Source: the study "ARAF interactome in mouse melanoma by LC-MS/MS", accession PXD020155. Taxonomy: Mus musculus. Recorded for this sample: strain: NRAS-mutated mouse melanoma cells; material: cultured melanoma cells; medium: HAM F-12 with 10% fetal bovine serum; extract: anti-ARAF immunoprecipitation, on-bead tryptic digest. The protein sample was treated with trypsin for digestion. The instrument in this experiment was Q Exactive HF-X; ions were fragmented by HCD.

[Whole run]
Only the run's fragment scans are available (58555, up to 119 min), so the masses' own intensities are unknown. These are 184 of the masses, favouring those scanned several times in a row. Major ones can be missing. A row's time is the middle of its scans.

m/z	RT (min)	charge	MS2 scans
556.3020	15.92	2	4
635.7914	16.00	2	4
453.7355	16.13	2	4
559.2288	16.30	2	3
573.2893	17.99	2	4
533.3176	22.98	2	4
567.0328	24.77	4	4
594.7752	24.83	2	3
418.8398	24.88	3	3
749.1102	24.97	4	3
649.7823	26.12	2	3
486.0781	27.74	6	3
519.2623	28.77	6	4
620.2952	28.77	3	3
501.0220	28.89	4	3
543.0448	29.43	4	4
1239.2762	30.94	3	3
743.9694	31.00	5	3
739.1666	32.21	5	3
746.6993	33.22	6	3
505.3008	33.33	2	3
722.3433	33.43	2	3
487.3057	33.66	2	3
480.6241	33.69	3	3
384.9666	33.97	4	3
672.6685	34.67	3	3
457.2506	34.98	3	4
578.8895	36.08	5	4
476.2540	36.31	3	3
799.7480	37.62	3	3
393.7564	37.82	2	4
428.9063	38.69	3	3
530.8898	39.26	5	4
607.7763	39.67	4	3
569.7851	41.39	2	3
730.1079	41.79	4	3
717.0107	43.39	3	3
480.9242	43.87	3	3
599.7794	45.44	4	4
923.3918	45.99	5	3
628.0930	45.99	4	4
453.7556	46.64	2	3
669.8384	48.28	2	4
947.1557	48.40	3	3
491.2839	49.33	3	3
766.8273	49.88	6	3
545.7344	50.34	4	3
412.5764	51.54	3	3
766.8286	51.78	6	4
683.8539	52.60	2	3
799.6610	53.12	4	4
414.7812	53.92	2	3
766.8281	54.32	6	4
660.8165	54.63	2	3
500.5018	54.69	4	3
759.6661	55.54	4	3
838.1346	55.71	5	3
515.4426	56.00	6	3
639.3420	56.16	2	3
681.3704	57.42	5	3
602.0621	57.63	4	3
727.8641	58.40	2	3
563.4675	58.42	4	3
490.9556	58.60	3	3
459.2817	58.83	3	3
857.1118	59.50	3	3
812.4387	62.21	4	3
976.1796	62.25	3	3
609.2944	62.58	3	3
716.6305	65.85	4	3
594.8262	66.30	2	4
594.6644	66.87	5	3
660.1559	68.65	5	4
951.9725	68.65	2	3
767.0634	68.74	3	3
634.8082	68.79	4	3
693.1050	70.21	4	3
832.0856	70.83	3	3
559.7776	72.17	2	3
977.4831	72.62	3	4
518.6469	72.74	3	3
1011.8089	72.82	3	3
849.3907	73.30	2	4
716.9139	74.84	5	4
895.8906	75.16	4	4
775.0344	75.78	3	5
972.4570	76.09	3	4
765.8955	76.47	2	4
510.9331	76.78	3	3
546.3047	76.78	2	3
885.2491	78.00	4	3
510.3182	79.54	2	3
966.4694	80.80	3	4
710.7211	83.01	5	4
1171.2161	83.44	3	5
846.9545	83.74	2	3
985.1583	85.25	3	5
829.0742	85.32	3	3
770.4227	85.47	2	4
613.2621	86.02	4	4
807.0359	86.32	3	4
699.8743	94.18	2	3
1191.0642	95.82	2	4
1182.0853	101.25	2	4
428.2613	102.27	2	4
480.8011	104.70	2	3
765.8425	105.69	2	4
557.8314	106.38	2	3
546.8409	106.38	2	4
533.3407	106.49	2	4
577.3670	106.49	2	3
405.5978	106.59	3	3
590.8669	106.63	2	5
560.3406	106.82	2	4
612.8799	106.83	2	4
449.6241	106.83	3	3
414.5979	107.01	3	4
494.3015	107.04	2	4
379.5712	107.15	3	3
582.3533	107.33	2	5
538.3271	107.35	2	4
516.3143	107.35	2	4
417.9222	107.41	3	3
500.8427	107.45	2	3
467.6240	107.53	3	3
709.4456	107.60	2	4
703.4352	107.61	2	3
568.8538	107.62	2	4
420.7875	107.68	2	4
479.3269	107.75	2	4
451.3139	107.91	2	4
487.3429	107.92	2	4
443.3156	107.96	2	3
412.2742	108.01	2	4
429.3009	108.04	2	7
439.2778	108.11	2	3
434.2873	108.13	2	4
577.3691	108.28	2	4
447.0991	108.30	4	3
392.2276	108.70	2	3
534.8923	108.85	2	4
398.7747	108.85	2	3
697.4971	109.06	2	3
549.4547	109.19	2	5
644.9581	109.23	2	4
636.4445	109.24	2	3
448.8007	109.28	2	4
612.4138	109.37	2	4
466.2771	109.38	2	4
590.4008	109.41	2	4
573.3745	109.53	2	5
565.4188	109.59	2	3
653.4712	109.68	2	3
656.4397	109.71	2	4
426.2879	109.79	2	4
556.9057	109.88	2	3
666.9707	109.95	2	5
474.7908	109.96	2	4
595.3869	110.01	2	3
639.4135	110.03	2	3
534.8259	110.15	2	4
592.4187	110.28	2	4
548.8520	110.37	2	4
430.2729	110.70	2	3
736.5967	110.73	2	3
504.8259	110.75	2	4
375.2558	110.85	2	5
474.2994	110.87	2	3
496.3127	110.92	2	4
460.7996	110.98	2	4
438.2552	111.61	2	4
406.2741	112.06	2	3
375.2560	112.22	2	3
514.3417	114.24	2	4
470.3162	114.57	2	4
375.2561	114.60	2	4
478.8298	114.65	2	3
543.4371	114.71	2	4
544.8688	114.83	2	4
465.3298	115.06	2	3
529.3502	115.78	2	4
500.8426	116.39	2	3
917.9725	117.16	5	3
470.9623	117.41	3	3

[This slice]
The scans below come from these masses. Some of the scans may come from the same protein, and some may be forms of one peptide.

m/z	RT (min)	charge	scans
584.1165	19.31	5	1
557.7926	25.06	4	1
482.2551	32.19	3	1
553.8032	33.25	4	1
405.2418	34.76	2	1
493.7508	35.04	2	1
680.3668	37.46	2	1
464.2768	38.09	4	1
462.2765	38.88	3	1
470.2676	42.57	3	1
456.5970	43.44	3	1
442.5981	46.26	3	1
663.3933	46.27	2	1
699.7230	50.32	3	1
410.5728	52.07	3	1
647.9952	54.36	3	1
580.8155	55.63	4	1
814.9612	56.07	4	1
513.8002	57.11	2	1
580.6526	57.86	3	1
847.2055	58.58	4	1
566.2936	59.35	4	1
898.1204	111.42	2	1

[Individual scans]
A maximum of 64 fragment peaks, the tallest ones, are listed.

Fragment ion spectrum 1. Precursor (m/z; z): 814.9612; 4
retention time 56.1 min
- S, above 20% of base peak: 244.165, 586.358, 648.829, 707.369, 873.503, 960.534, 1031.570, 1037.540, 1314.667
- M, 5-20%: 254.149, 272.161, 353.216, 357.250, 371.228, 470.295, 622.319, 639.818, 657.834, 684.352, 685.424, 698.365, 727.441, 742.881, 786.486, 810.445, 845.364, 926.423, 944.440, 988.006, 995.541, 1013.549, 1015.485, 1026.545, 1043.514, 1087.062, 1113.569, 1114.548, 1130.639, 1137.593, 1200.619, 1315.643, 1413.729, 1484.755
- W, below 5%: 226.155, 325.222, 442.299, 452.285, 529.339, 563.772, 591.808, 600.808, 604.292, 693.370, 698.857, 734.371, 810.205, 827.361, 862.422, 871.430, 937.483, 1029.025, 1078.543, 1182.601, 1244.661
Candidates, best first: unknown
Part of the spectrum fits: GLTVVTRSPDSSNVASSTVGTALPK/3 at m/z 815.44, with 244.165 = y2; 272.161 = b3; 357.250 = y3; 371.228 = b4; 470.295 = b5; 586.358 = y6; 685.424 = y7; 873.503 = y9; 960.534 = y10; 1031.570 = y11; 1130.639 = y12; 1200.619 = b12; 1314.667 = b13; 1413.729 = b14

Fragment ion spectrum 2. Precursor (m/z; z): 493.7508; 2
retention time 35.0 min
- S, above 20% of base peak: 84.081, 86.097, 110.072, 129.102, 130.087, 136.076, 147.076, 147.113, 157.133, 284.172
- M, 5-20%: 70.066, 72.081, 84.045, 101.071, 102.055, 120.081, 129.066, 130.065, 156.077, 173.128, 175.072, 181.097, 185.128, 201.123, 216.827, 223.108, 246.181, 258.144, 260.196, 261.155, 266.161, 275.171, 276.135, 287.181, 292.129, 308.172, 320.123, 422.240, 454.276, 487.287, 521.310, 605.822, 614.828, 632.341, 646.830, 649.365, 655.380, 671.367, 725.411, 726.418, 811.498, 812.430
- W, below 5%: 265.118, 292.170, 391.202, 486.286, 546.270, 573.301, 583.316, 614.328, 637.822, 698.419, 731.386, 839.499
Candidates, best first:
  SSYQVFQK (prob. 99%)
Protein: Mediator of RNA polymerase II transcription subunit 27 (Med27, Q9DB40)
Fragment ions: 147.113 = y1; 275.171 = y2; 422.240 = y3; 521.310 = y4; 261.155 = y4 2+; 649.365 = y5; 812.430 = y6; 175.072 = b2; 129.102 = y1-H2O; 130.087 = y1-NH3; 258.144 = y2-NH3; 632.341 = y5-NH3; 320.123 = b3-H2O; 147.076 = a2; 72.081 = immonium V; 84.045 = immonium Q-NH3; 84.081 = immonium K-NH3; 101.071 = immonium Q; 120.081 = immonium F; 136.076 = immonium Y

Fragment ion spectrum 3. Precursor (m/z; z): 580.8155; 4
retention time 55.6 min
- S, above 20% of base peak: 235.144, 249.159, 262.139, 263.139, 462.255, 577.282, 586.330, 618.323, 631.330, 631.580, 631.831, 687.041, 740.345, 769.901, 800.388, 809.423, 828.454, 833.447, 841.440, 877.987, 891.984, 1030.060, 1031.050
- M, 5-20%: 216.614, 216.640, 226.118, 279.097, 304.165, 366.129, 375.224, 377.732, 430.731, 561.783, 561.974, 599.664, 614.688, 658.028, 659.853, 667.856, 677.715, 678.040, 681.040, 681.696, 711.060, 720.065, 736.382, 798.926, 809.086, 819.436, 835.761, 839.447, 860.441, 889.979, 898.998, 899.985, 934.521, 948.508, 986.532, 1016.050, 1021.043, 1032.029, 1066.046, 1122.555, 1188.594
Candidates, best first:
  LTSRQPVGFVIFDSRAGAEAAK (prob. 90%)
Protein: RNA-binding protein with multiple splicing 2 (Rbpms2, Q8VC52)
Fragment ions: 430.731 = y9 2+; 1122.555 = y11; 561.783 = y11 2+; 618.323 = y12 2+; 667.856 = y13 2+; 769.901 = y15 2+; 819.436 = y16 2+; 736.382 = y21 3+; 586.330 = b5; 986.532 = b9

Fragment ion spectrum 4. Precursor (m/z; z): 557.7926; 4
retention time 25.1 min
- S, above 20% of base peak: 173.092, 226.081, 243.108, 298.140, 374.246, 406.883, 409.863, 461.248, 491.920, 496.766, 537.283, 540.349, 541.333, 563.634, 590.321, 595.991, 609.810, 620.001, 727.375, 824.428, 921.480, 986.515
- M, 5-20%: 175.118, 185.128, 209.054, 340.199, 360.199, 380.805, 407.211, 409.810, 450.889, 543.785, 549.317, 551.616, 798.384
Candidates, best first:
  NQEAPLGTKAPEAPPHSEKAR (prob. 99%)
Protein: SPATS2-like protein (Spats2l, Q91WJ7)
Fragment ions: 175.118 = y1; 374.246 = y3; 590.321 = y5; 727.375 = y6; 824.428 = y7; 921.480 = y8; 461.248 = y8 2+; 496.766 = y9 2+; 609.810 = y11 2+; 406.883 = y11 3+; 563.634 = y16 3+; 595.991 = y17 3+; 243.108 = b2; 226.081 = b2-NH3

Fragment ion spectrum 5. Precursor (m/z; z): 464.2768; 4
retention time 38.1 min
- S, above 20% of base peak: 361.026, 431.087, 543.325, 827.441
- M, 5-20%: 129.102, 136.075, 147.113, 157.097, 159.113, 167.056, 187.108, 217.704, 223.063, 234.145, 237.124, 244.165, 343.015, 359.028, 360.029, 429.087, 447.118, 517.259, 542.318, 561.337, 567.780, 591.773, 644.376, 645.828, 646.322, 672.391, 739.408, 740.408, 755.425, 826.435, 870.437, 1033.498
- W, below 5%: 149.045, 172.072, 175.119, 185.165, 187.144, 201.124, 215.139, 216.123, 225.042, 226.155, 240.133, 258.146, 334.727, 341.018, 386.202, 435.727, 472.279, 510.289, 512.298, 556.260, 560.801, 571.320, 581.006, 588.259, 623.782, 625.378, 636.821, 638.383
Candidates, best first:
  IGPKKPLPDHVSIVEPK (prob. 90%)
Protein: Small ribosomal subunit protein uS3 (Rps3, P62908)
Fragment ions: 147.113 = y1; 244.165 = y2; 187.108 = y3 2+; 472.279 = y4; 672.391 = y6; 560.801 = y10 2+; 581.006 = y16 3+; 542.318 = b10 2+; 129.102 = y1-H2O; 226.155 = y2-H2O

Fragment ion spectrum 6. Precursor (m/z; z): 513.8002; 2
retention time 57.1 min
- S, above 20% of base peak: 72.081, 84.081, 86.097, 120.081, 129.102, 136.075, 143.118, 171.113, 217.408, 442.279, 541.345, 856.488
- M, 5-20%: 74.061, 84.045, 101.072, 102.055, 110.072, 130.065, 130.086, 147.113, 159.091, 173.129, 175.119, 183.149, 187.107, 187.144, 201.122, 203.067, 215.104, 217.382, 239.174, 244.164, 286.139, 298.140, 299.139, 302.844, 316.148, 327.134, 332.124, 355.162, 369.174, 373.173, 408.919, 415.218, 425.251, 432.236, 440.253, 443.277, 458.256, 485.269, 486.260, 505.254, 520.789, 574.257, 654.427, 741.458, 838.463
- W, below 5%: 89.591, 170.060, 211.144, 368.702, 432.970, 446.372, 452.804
Candidates, best first:
  AVDSLVPIGR (prob. 99%)
Protein: ATP synthase F(1) complex subunit alpha, mitochondrial (Atp5f1a, Q03265)
Fragment ions: 175.119 = y1; 442.279 = y4; 541.345 = y5; 654.427 = y6; 741.458 = y7; 856.488 = y8; 171.113 = b2; 286.139 = b3; 373.173 = b4; 486.260 = b5; 425.251 = y4-NH3; 838.463 = y8-H2O; 355.162 = b4-H2O; 143.118 = a2; 173.129 = internal SL-CO; 183.149 = internal PI-CO; 187.107 = internal VD-CO; 201.122 = internal SL; 203.067 = internal DS; 211.144 = internal PI; 215.104 = internal VD; 298.140 = internal DSL-H2O; 316.148 = internal DSL; 415.218 = internal VDSL; 72.081 = immonium V; 86.097 = immonium L/I

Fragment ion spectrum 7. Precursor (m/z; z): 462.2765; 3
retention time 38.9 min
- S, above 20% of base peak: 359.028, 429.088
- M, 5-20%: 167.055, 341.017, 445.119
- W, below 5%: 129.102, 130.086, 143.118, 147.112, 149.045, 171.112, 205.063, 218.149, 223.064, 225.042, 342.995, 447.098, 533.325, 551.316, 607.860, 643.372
Candidates, best first:
  VALEEVERLKAK (prob. 90%)
Protein: Plectin (Plec, Q9QXS1)
Fragment ions: 147.112 = y1; 218.149 = y2; 551.316 = y9 2+; 607.860 = y10 2+; 643.372 = y11 2+; 171.112 = b2; 129.102 = y1-H2O; 130.086 = y1-NH3; 143.118 = a2

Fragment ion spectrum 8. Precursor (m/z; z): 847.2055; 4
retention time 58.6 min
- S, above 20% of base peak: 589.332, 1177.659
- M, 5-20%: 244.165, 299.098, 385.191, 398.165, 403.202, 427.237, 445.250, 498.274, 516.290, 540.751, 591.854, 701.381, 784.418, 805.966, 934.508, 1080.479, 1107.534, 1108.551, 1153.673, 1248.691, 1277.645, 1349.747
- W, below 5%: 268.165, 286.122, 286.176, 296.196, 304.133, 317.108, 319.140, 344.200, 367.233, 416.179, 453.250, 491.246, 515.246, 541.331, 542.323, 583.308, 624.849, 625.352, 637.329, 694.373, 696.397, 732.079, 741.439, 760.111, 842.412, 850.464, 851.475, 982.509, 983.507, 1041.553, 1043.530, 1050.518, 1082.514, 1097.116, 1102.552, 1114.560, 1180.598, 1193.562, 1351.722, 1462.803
Candidates, best first:
  IGPKKPLPDHVSIVEPKDEILPTT[Phospho]PISEQK (prob. 85%)
Protein: Small ribosomal subunit protein uS3 (Rps3, P62908)
Fragment ions: 491.246 = y4; 701.381 = y6; 1080.479 = y9; 540.751 = y9 2+; 1193.562 = y10; 1102.552 = y19 2+; 268.165 = b3; 542.323 = b10 2+; 591.854 = b11 2+; 741.439 = b14 2+; 805.966 = b15 2+; 1097.116 = b20 2+; 1153.673 = b21 2+; 784.418 = y7-H3PO4; 982.509 = y9-H3PO4; 1050.518 = y18-NH3 2+; 583.308 = internal PKDEI; 983.507 = y9-H3PO4 isotope

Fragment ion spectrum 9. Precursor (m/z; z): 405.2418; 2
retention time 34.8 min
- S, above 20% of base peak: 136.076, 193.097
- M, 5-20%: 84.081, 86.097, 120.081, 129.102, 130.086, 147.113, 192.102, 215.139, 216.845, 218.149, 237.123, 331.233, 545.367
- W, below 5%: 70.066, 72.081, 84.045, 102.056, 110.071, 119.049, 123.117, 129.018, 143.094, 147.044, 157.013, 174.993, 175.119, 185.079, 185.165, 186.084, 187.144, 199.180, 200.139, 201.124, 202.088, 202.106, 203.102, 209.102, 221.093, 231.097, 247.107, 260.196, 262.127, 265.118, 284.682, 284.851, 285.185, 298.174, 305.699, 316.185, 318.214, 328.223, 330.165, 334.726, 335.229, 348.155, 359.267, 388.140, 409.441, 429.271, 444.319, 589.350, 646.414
Candidates, best first:
  YTTLIAK (prob. 99%)
Protein: Testin (Tes, P47226)
Fragment ions: 147.113 = y1; 218.149 = y2; 331.233 = y3; 444.319 = y4; 545.367 = y5; 646.414 = y6; 265.118 = b2; 129.102 = y1-H2O; 130.086 = y1-NH3; 200.139 = y2-H2O; 201.124 = y2-NH3; 247.107 = b2-H2O; 348.155 = b3-H2O; 237.123 = a2; 187.144 = internal TL-CO; 203.102 = internal TT; 215.139 = internal TL; 298.174 = internal TTL-H2O; 316.185 = internal TTL; 328.223 = internal TLI; 429.271 = internal TTLI; 84.081 = immonium K-NH3; 86.097 = immonium L/I; 136.076 = immonium Y

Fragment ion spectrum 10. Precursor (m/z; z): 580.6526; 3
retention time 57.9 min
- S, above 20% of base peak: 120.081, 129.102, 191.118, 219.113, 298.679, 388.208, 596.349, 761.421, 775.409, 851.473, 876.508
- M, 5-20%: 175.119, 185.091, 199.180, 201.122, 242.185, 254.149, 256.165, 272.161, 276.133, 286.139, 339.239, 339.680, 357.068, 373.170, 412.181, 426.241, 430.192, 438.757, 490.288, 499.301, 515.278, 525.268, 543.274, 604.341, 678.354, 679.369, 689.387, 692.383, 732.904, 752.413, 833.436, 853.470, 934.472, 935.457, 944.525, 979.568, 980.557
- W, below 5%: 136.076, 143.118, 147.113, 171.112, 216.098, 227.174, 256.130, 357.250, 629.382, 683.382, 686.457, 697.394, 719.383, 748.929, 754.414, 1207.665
Candidates, best first:
  AFGSGIDIKPGTPPIGGR (prob. 99%)
Protein: Protein PRRC2C (Prrc2c, Q3TLH4)
Fragment ions: 175.119 = y1; 499.301 = y5; 596.349 = y6; 298.679 = y6 2+; 697.394 = y7; 754.414 = y8; 851.473 = y9; 426.241 = y9 2+; 979.568 = y10; 490.288 = y10 2+; 1207.665 = y12; 604.341 = y12 2+; 689.387 = y14 2+; 732.904 = y15 2+; 761.421 = y16 2+; 219.113 = b2; 276.133 = b3; 752.413 = y16-H2O 2+; 191.118 = a2; 143.118 = internal GI-CO; 171.112 = internal GI; 242.185 = internal IK; 256.130 = internal PGT; 286.139 = internal GID; 339.239 = internal IKP; 373.170 = internal SGID; 120.081 = immonium F

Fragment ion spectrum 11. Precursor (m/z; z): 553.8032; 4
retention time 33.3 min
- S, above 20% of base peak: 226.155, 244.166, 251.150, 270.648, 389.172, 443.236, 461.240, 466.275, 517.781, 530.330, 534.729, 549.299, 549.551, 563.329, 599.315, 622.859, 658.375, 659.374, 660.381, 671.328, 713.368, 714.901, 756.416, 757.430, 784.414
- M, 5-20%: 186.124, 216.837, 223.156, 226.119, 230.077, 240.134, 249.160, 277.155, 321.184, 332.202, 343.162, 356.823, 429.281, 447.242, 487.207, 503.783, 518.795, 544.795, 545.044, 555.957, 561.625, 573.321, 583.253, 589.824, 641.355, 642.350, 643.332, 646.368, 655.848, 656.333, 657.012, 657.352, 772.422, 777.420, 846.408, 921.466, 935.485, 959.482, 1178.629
Candidates, best first:
  RTGQPMIHIYLDKETGKPK (prob. 99%)
Protein: RNA-binding protein EWS (Ewsr1, Q61545)
Fragment ions: 244.166 = y2; 429.281 = y4; 530.330 = y5; 659.374 = y6; 1178.629 = y10; 589.824 = y10 2+; 646.368 = y11 2+; 714.901 = y12 2+; 443.236 = b4; 270.648 = b5 2+; 671.328 = b6; 784.414 = b7; 921.466 = b8; 461.240 = b8 2+; 517.781 = b9 2+; 599.315 = b10 2+; 655.848 = b11 2+; 713.368 = b12 2+; 777.420 = b13 2+; 561.625 = b14 3+; 657.012 = b17 3+; 226.155 = y2-H2O; 641.355 = y6-H2O; 642.350 = y6-NH3; 321.184 = y6-H2O 2+; 643.332 = a6; 756.416 = a7; 549.299 = precursor-H2O 4+; 549.551 = precursor-NH3 4+; 186.124 = internal GK; 223.156 = internal IH-CO; 226.119 = internal QP; 249.160 = internal IY-CO; 251.150 = internal IH; 277.155 = internal IY; 657.352 = b17 3+ isotope

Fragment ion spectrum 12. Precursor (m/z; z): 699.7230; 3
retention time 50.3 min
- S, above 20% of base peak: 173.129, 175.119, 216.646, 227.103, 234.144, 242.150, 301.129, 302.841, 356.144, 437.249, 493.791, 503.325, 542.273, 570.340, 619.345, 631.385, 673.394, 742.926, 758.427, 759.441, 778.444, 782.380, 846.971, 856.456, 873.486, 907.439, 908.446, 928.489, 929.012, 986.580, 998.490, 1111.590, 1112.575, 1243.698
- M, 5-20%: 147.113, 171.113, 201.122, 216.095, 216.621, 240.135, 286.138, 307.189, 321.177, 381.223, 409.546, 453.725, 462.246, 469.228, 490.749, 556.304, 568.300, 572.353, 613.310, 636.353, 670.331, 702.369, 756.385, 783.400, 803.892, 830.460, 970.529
Candidates, best first:
  LQYHAGLASGLLNQQSLKR (prob. 99%)
Protein: Mediator of RNA polymerase II transcription subunit 27 (Med27, Q9DB40)
Fragment ions: 175.119 = y1; 503.325 = y4; 631.385 = y5; 759.441 = y6; 873.486 = y7; 437.249 = y7 2+; 986.580 = y8; 493.791 = y8 2+; 1243.698 = y11; 742.926 = y14 2+; 778.444 = y15 2+; 846.971 = y16 2+; 619.345 = y17 3+; 242.150 = b2; 542.273 = b4; 613.310 = b5; 670.331 = b6; 783.400 = b7; 998.490 = b10; 1111.590 = b11; 556.304 = b11 2+; 307.189 = y5-H2O 2+; 856.456 = y7-NH3; 570.340 = y10-NH3 2+; 462.246 = b9-H2O 2+; 490.749 = b10-H2O 2+; 171.113 = internal GL; 173.129 = internal SL-CO; 201.122 = internal SL; 216.095 = internal QS; 301.129 = internal YH

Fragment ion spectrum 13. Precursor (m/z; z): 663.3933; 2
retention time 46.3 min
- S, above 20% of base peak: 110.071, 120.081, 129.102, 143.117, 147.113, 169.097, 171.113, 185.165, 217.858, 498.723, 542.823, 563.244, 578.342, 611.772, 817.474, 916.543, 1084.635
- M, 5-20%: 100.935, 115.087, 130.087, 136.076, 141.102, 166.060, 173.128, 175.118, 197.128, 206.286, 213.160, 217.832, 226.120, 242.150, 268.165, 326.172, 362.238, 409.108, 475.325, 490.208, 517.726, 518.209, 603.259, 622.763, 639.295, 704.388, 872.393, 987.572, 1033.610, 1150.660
Candidates, best first:
  VAAPAVLNDISKK (prob. 99%)
Protein: Protein PRRC2C (Prrc2c, Q3TLH4)
Fragment ions: 147.113 = y1; 362.238 = y3; 475.325 = y4; 704.388 = y6; 817.474 = y7; 916.543 = y8; 987.572 = y9; 1084.635 = y10; 542.823 = y10 2+; 578.342 = y11 2+; 171.113 = b2; 242.150 = b3; 129.102 = y1-H2O; 130.087 = y1-NH3; 143.117 = a2; 141.102 = internal AP-CO; 169.097 = internal AP; 185.165 = internal VL-CO; 213.160 = internal VL; 268.165 = internal PAV

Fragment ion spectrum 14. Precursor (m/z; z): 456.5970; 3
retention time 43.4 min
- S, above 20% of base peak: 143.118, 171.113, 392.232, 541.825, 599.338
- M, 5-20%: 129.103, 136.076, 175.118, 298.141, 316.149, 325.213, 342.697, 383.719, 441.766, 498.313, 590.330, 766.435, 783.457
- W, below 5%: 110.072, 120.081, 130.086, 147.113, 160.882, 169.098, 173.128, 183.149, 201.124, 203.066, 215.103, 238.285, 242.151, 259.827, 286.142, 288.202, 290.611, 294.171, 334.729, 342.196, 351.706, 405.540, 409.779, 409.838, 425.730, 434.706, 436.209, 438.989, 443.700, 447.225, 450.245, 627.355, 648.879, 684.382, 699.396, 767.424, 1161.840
Compared with scan 6, the neutral mass is about 341.18 Da heavier. Shared peaks include scan 6's b2, b3 and y1. Moved by the same mass: scan 6's y4 to 783.457 (y7 here).
Candidates, best first:
  AVDSLVPIGRGQR (prob. 99%)
Protein: ATP synthase F(1) complex subunit alpha, mitochondrial (Atp5f1a, Q03265)
Fragment ions: 175.118 = y1; 783.457 = y7; 392.232 = y7 2+; 441.766 = y8 2+; 498.313 = y9 2+; 541.825 = y10 2+; 599.338 = y11 2+; 171.113 = b2; 286.142 = b3; 766.435 = y7-NH3; 383.719 = y7-NH3 2+; 590.330 = y11-H2O 2+; 143.118 = a2; 173.128 = internal SL-CO; 201.124 = internal SL; 203.066 = internal DS; 215.103 = internal VD; 298.141 = internal DSL-H2O; 316.149 = internal DSL

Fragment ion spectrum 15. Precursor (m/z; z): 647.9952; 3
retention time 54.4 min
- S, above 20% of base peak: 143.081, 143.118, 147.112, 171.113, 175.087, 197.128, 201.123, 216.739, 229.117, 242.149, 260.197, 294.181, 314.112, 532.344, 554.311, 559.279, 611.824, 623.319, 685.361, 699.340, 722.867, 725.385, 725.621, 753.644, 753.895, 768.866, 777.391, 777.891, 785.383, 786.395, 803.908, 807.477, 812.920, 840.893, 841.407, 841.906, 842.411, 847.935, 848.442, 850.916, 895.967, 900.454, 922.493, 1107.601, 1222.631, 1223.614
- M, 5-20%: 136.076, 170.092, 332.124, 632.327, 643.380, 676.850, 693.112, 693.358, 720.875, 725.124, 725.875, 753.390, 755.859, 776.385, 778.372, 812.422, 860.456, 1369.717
Candidates, best first:
  AAVEW[Oxidation]FDGKDFQGSKLK (prob. 90%)
Protein: RNA-binding protein EWS (Ewsr1, Q61545)
Fragment ions: 147.112 = y1; 260.197 = y2; 532.344 = y5; 807.477 = y7; 922.493 = y8; 1107.601 = y10; 554.311 = y10 2+; 1222.631 = y11; 611.824 = y11 2+; 1369.717 = y12; 685.361 = y12 2+; 786.395 = y13 2+; 850.916 = y14 2+; 900.454 = y15 2+; 143.081 = b2; 242.149 = b3; 643.380 = y6-NH3; 676.850 = y12-NH3 2+; 777.391 = y13-H2O 2+; 777.891 = y13-NH3 2+; 842.411 = y14-NH3 2+; 143.118 = internal AV-CO; 171.113 = internal AV; 201.123 = internal VE-CO; 229.117 = internal VE; 314.112 = internal EW[Oxidation]-H2O; 332.124 = internal EW[Oxidation]

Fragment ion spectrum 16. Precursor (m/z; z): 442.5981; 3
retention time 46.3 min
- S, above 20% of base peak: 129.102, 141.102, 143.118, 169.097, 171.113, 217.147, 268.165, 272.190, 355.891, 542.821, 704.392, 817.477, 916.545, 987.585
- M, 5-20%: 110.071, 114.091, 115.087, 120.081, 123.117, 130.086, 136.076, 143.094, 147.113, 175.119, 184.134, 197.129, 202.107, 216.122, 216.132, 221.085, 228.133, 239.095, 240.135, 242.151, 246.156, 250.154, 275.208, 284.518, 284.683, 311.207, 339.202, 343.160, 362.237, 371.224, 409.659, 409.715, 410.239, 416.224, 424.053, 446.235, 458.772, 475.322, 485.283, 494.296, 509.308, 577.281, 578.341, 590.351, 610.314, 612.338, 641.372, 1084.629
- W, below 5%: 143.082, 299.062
The same neutral mass as scan 13, in a different charge state and at about the same time. Recurring here: scan 13's y4, y6, y7, y8, y9, y10, y10 2+ and y11 2+.
Candidates, best first:
  VAAPAVLNDISKK (prob. 99%)
Protein: Protein PRRC2C (Prrc2c, Q3TLH4)
Fragment ions: 147.113 = y1; 275.208 = y2; 362.237 = y3; 475.322 = y4; 590.351 = y5; 704.392 = y6; 817.477 = y7; 916.545 = y8; 458.772 = y8 2+; 987.585 = y9; 494.296 = y9 2+; 1084.629 = y10; 542.821 = y10 2+; 578.341 = y11 2+; 171.113 = b2; 242.151 = b3; 339.202 = b4; 410.239 = b5; 509.308 = b6; 129.102 = y1-H2O; 130.086 = y1-NH3; 485.283 = y9-H2O 2+; 143.118 = a2; 311.207 = a4; 115.087 = internal AA-CO; 141.102 = internal AP-CO; 143.082 = internal AA; 169.097 = internal AP; 216.132 = internal SK; 228.133 = internal LN; 240.135 = internal AAP; 268.165 = internal PAV; 343.160 = internal LND

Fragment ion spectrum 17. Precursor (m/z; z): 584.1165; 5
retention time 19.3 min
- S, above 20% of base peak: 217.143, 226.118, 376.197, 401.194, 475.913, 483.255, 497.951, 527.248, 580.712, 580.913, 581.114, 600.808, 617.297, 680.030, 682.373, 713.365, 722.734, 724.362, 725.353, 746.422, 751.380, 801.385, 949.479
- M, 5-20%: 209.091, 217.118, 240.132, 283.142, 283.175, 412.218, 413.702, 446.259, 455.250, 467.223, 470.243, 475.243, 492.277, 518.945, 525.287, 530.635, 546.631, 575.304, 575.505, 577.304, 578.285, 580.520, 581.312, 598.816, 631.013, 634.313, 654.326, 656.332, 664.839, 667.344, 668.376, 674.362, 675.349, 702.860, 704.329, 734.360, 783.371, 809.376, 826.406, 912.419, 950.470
Candidates, best first:
  REERPENKKPVKPQSSFKPENHVR (prob. 90%)
Protein: Protein PRRC2C (Prrc2c, Q3TLH4)
Fragment ions: 525.287 = y4; 654.326 = y5; 751.380 = y6; 376.197 = y6 2+; 600.808 = y10 2+; 664.839 = y11 2+; 713.365 = y12 2+; 475.913 = y12 3+; 682.373 = b11 2+; 455.250 = b11 3+; 746.422 = b12 2+; 497.951 = b12 3+; 631.013 = b16 3+; 680.030 = b17 3+; 722.734 = b18 3+; 734.360 = y6-NH3; 656.332 = y11-NH3 2+; 575.304 = b9-H2O 2+; 580.520 = precursor-H2O 5+; 580.712 = precursor-NH3 5+; 226.118 = internal PQ; 675.349 = internal PQSSFK; 580.913 = precursor-NH3 5+ isotope; 581.114 = precursor-NH3 5+ 2nd isotope; 581.312 = precursor-NH3 5+ 3rd isotope

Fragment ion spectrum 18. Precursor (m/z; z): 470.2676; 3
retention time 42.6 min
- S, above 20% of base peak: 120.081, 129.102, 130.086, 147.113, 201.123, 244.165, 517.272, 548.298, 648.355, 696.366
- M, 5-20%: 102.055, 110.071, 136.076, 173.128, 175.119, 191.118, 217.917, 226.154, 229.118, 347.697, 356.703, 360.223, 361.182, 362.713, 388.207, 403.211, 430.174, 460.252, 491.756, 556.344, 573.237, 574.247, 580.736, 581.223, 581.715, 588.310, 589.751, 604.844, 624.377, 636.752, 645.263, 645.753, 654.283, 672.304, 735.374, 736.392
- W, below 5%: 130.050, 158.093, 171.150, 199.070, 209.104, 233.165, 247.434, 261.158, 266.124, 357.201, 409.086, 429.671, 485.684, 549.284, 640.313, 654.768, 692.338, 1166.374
Candidates, best first:
  ISILEEPPRAQR (prob. 99%)
Protein: SPATS2-like protein (Spats2l, Q91WJ7)
Fragment ions: 175.119 = y1; 362.713 = y6 2+; 491.756 = y8 2+; 548.298 = y9 2+; 604.844 = y10 2+; 648.355 = y11 2+; 201.123 = b2; 158.093 = y1-NH3; 173.128 = a2; 102.055 = immonium E

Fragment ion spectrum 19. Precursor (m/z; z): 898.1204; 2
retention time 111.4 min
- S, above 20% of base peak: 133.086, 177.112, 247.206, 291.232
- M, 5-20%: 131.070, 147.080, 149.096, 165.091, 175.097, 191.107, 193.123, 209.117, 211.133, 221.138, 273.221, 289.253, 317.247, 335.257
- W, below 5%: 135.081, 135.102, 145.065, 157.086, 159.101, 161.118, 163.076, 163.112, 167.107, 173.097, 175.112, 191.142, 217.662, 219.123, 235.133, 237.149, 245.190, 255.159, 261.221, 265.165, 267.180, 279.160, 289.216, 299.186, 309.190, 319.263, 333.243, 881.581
Candidates, best first: not identified

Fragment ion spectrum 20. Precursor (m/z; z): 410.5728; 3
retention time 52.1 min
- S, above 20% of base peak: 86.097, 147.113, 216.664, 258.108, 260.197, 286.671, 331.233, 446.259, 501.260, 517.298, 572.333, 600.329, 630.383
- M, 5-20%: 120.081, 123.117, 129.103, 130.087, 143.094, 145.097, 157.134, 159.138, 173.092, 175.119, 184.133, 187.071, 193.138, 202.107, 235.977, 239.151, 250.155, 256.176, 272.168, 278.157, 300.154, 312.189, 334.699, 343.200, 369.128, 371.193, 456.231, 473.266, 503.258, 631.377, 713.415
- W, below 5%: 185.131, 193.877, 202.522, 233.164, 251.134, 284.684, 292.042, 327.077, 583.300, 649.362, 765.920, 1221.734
Candidates, best first:
  VRMNVLADALK (prob. 99%)
Protein: Small ribosomal subunit protein uS8 (Rps15a, P62245)
Fragment ions: 147.113 = y1; 260.197 = y2; 331.233 = y3; 446.259 = y4; 517.298 = y5; 630.383 = y6; 256.176 = b2; 501.260 = b4; 251.134 = b4 2+; 600.329 = b5; 713.415 = b6; 129.103 = y1-H2O; 130.087 = y1-NH3; 239.151 = b2-NH3; 583.300 = b5-NH3; 473.266 = a4; 572.333 = a5; 187.071 = internal AD; 258.108 = internal ADA; 300.154 = internal LAD; 371.193 = internal LADA; 86.097 = immonium L/I

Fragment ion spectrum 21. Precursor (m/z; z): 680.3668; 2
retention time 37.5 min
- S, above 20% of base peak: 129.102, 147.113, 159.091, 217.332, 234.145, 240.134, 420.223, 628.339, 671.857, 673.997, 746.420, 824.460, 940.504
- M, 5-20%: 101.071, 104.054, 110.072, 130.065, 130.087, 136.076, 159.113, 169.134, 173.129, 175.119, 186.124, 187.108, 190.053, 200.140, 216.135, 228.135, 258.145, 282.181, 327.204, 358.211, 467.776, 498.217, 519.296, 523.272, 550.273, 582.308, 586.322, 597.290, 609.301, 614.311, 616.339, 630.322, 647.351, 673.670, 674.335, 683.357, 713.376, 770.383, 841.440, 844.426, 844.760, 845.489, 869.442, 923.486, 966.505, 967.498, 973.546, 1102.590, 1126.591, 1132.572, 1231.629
Candidates, best first:
  KEEQVVQVWSK (prob. 99%)
Protein: Protein PRRC2C (Prrc2c, Q3TLH4)
Fragment ions: 147.113 = y1; 234.145 = y2; 420.223 = y3; 519.296 = y4; 647.351 = y5; 746.420 = y6; 845.489 = y7; 973.546 = y8; 1102.590 = y9; 1231.629 = y10; 258.145 = b2; 614.311 = b5; 713.376 = b6; 841.440 = b7; 940.504 = b8; 1126.591 = b9; 129.102 = y1-H2O; 130.087 = y1-NH3; 216.135 = y2-H2O; 630.322 = y5-NH3; 240.134 = b2-H2O; 498.217 = b4-NH3; 597.290 = b5-NH3; 923.486 = b8-NH3; 586.322 = a5; 671.857 = precursor-NH3 2+; 200.140 = internal QV-CO; 228.135 = internal QV; 327.204 = internal QVV; 101.071 = immonium Q; 159.091 = immonium W

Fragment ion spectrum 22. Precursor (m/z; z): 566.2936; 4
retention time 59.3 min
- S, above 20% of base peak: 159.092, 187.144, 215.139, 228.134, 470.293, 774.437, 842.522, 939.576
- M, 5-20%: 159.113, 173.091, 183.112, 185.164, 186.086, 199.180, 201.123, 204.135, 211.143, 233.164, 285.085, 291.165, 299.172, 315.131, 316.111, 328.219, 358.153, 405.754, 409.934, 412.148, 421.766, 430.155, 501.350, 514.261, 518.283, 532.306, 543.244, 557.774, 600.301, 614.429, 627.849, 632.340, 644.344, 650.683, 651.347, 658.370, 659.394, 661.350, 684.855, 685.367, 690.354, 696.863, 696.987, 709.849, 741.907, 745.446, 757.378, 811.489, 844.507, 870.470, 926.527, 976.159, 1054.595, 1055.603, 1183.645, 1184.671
Candidates, best first: no reliable match

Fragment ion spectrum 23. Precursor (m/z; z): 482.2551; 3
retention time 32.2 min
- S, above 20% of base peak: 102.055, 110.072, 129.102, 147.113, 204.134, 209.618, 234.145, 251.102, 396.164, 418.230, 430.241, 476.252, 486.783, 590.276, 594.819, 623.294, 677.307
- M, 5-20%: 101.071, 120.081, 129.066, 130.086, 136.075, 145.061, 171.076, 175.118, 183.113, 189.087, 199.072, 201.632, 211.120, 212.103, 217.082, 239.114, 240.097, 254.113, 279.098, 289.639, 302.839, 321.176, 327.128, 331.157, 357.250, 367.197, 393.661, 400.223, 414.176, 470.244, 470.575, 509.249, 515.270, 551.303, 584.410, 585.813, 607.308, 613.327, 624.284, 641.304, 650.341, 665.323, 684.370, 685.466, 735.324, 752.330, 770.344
Candidates, best first:
  QQSEISAAVERAR (prob. 99%)
Protein: Protein PRRC2C (Prrc2c, Q3TLH4)
Fragment ions: 175.118 = y1; 201.632 = y3 2+; 430.241 = y8 2+; 486.783 = y9 2+; 551.303 = y10 2+; 594.819 = y11 2+; 585.813 = y11-H2O 2+; 650.341 = y12-NH3 2+; 239.114 = b2-H2O; 240.097 = b2-NH3; 327.128 = b3-NH3; 101.071 = a1; 476.252 = precursor-H2O 3+; 102.055 = immonium E
Probably mixed in: EFHLNESGDPSSK/3 at m/z 482.89, with 147.113 = y1; 234.145 = y2; 321.176 = y3; 414.176 = b3; 418.230 = y4; 590.276 = y6; 641.304 = b5; 677.307 = y7; 770.344 = b6

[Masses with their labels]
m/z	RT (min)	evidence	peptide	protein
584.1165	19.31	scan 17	REERPENKKPVKPQSSFKPENHVR	Prrc2c
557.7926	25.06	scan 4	NQEAPLGTKAPEAPPHSEKAR	Spats2l
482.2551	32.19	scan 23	QQSEISAAVERAR	Prrc2c
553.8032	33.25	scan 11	RTGQPMIHIYLDKETGKPK	Ewsr1
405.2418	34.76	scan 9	YTTLIAK	Tes
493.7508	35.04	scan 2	SSYQVFQK	Med27
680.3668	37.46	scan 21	KEEQVVQVWSK	Prrc2c
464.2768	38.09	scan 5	IGPKKPLPDHVSIVEPK	Rps3
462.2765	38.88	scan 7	VALEEVERLKAK	Plec
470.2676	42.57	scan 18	ISILEEPPRAQR	Spats2l
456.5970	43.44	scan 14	AVDSLVPIGRGQR	Atp5f1a
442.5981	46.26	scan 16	VAAPAVLNDISKK	Prrc2c
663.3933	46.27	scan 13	VAAPAVLNDISKK	Prrc2c
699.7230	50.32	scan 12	LQYHAGLASGLLNQQSLKR	Med27
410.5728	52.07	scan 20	VRMNVLADALK	Rps15a
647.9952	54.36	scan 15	AAVEW[Oxidation]FDGKDFQGSKLK	Ewsr1
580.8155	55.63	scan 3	LTSRQPVGFVIFDSRAGAEAAK	Rbpms2
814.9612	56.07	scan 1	not assigned	-
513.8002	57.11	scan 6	AVDSLVPIGR	Atp5f1a
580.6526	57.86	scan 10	AFGSGIDIKPGTPPIGGR	Prrc2c
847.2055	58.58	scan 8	IGPKKPLPDHVSIVEPKDEILPTT[Phospho]PISEQK	Rps3
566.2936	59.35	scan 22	not assigned	-
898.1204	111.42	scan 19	not assigned	-

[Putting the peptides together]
- Scans 2 and 12: 2 peptides of Mediator of RNA polymerase II transcription subunit 27 (Med27, Q9DB40). These scans cover residues 117-135 and 234-241 of its 311 residues.
- Scans 4 and 18: 2 peptides of SPATS2-like protein (Spats2l, Q91WJ7). These scans cover residues 134-145 and 489-509 of its 558 residues.
- Scans 5 and 8: 2 peptides of Small ribosomal subunit protein uS3 (Rps3, P62908). These scans cover residues 198-227 of its 243 residues.
- Scans 6 and 14: 2 peptides of ATP synthase F(1) complex subunit alpha, mitochondrial (Atp5f1a, Q03265). These scans cover residues 195-207 of its 553 residues.
- Scans 10, 13, 16, 17, 21 and 23: 5 peptides of Protein PRRC2C (Prrc2c, Q3TLH4). These scans cover residues 452-464, 1262-1285, 1674-1684, 1948-1960 and 2614-2631 of its 2846 residues.
- Scans 11 and 15: 2 peptides of RNA-binding protein EWS (Ewsr1, Q61545). These scans cover residues 391-409 and 424-440 of its 655 residues.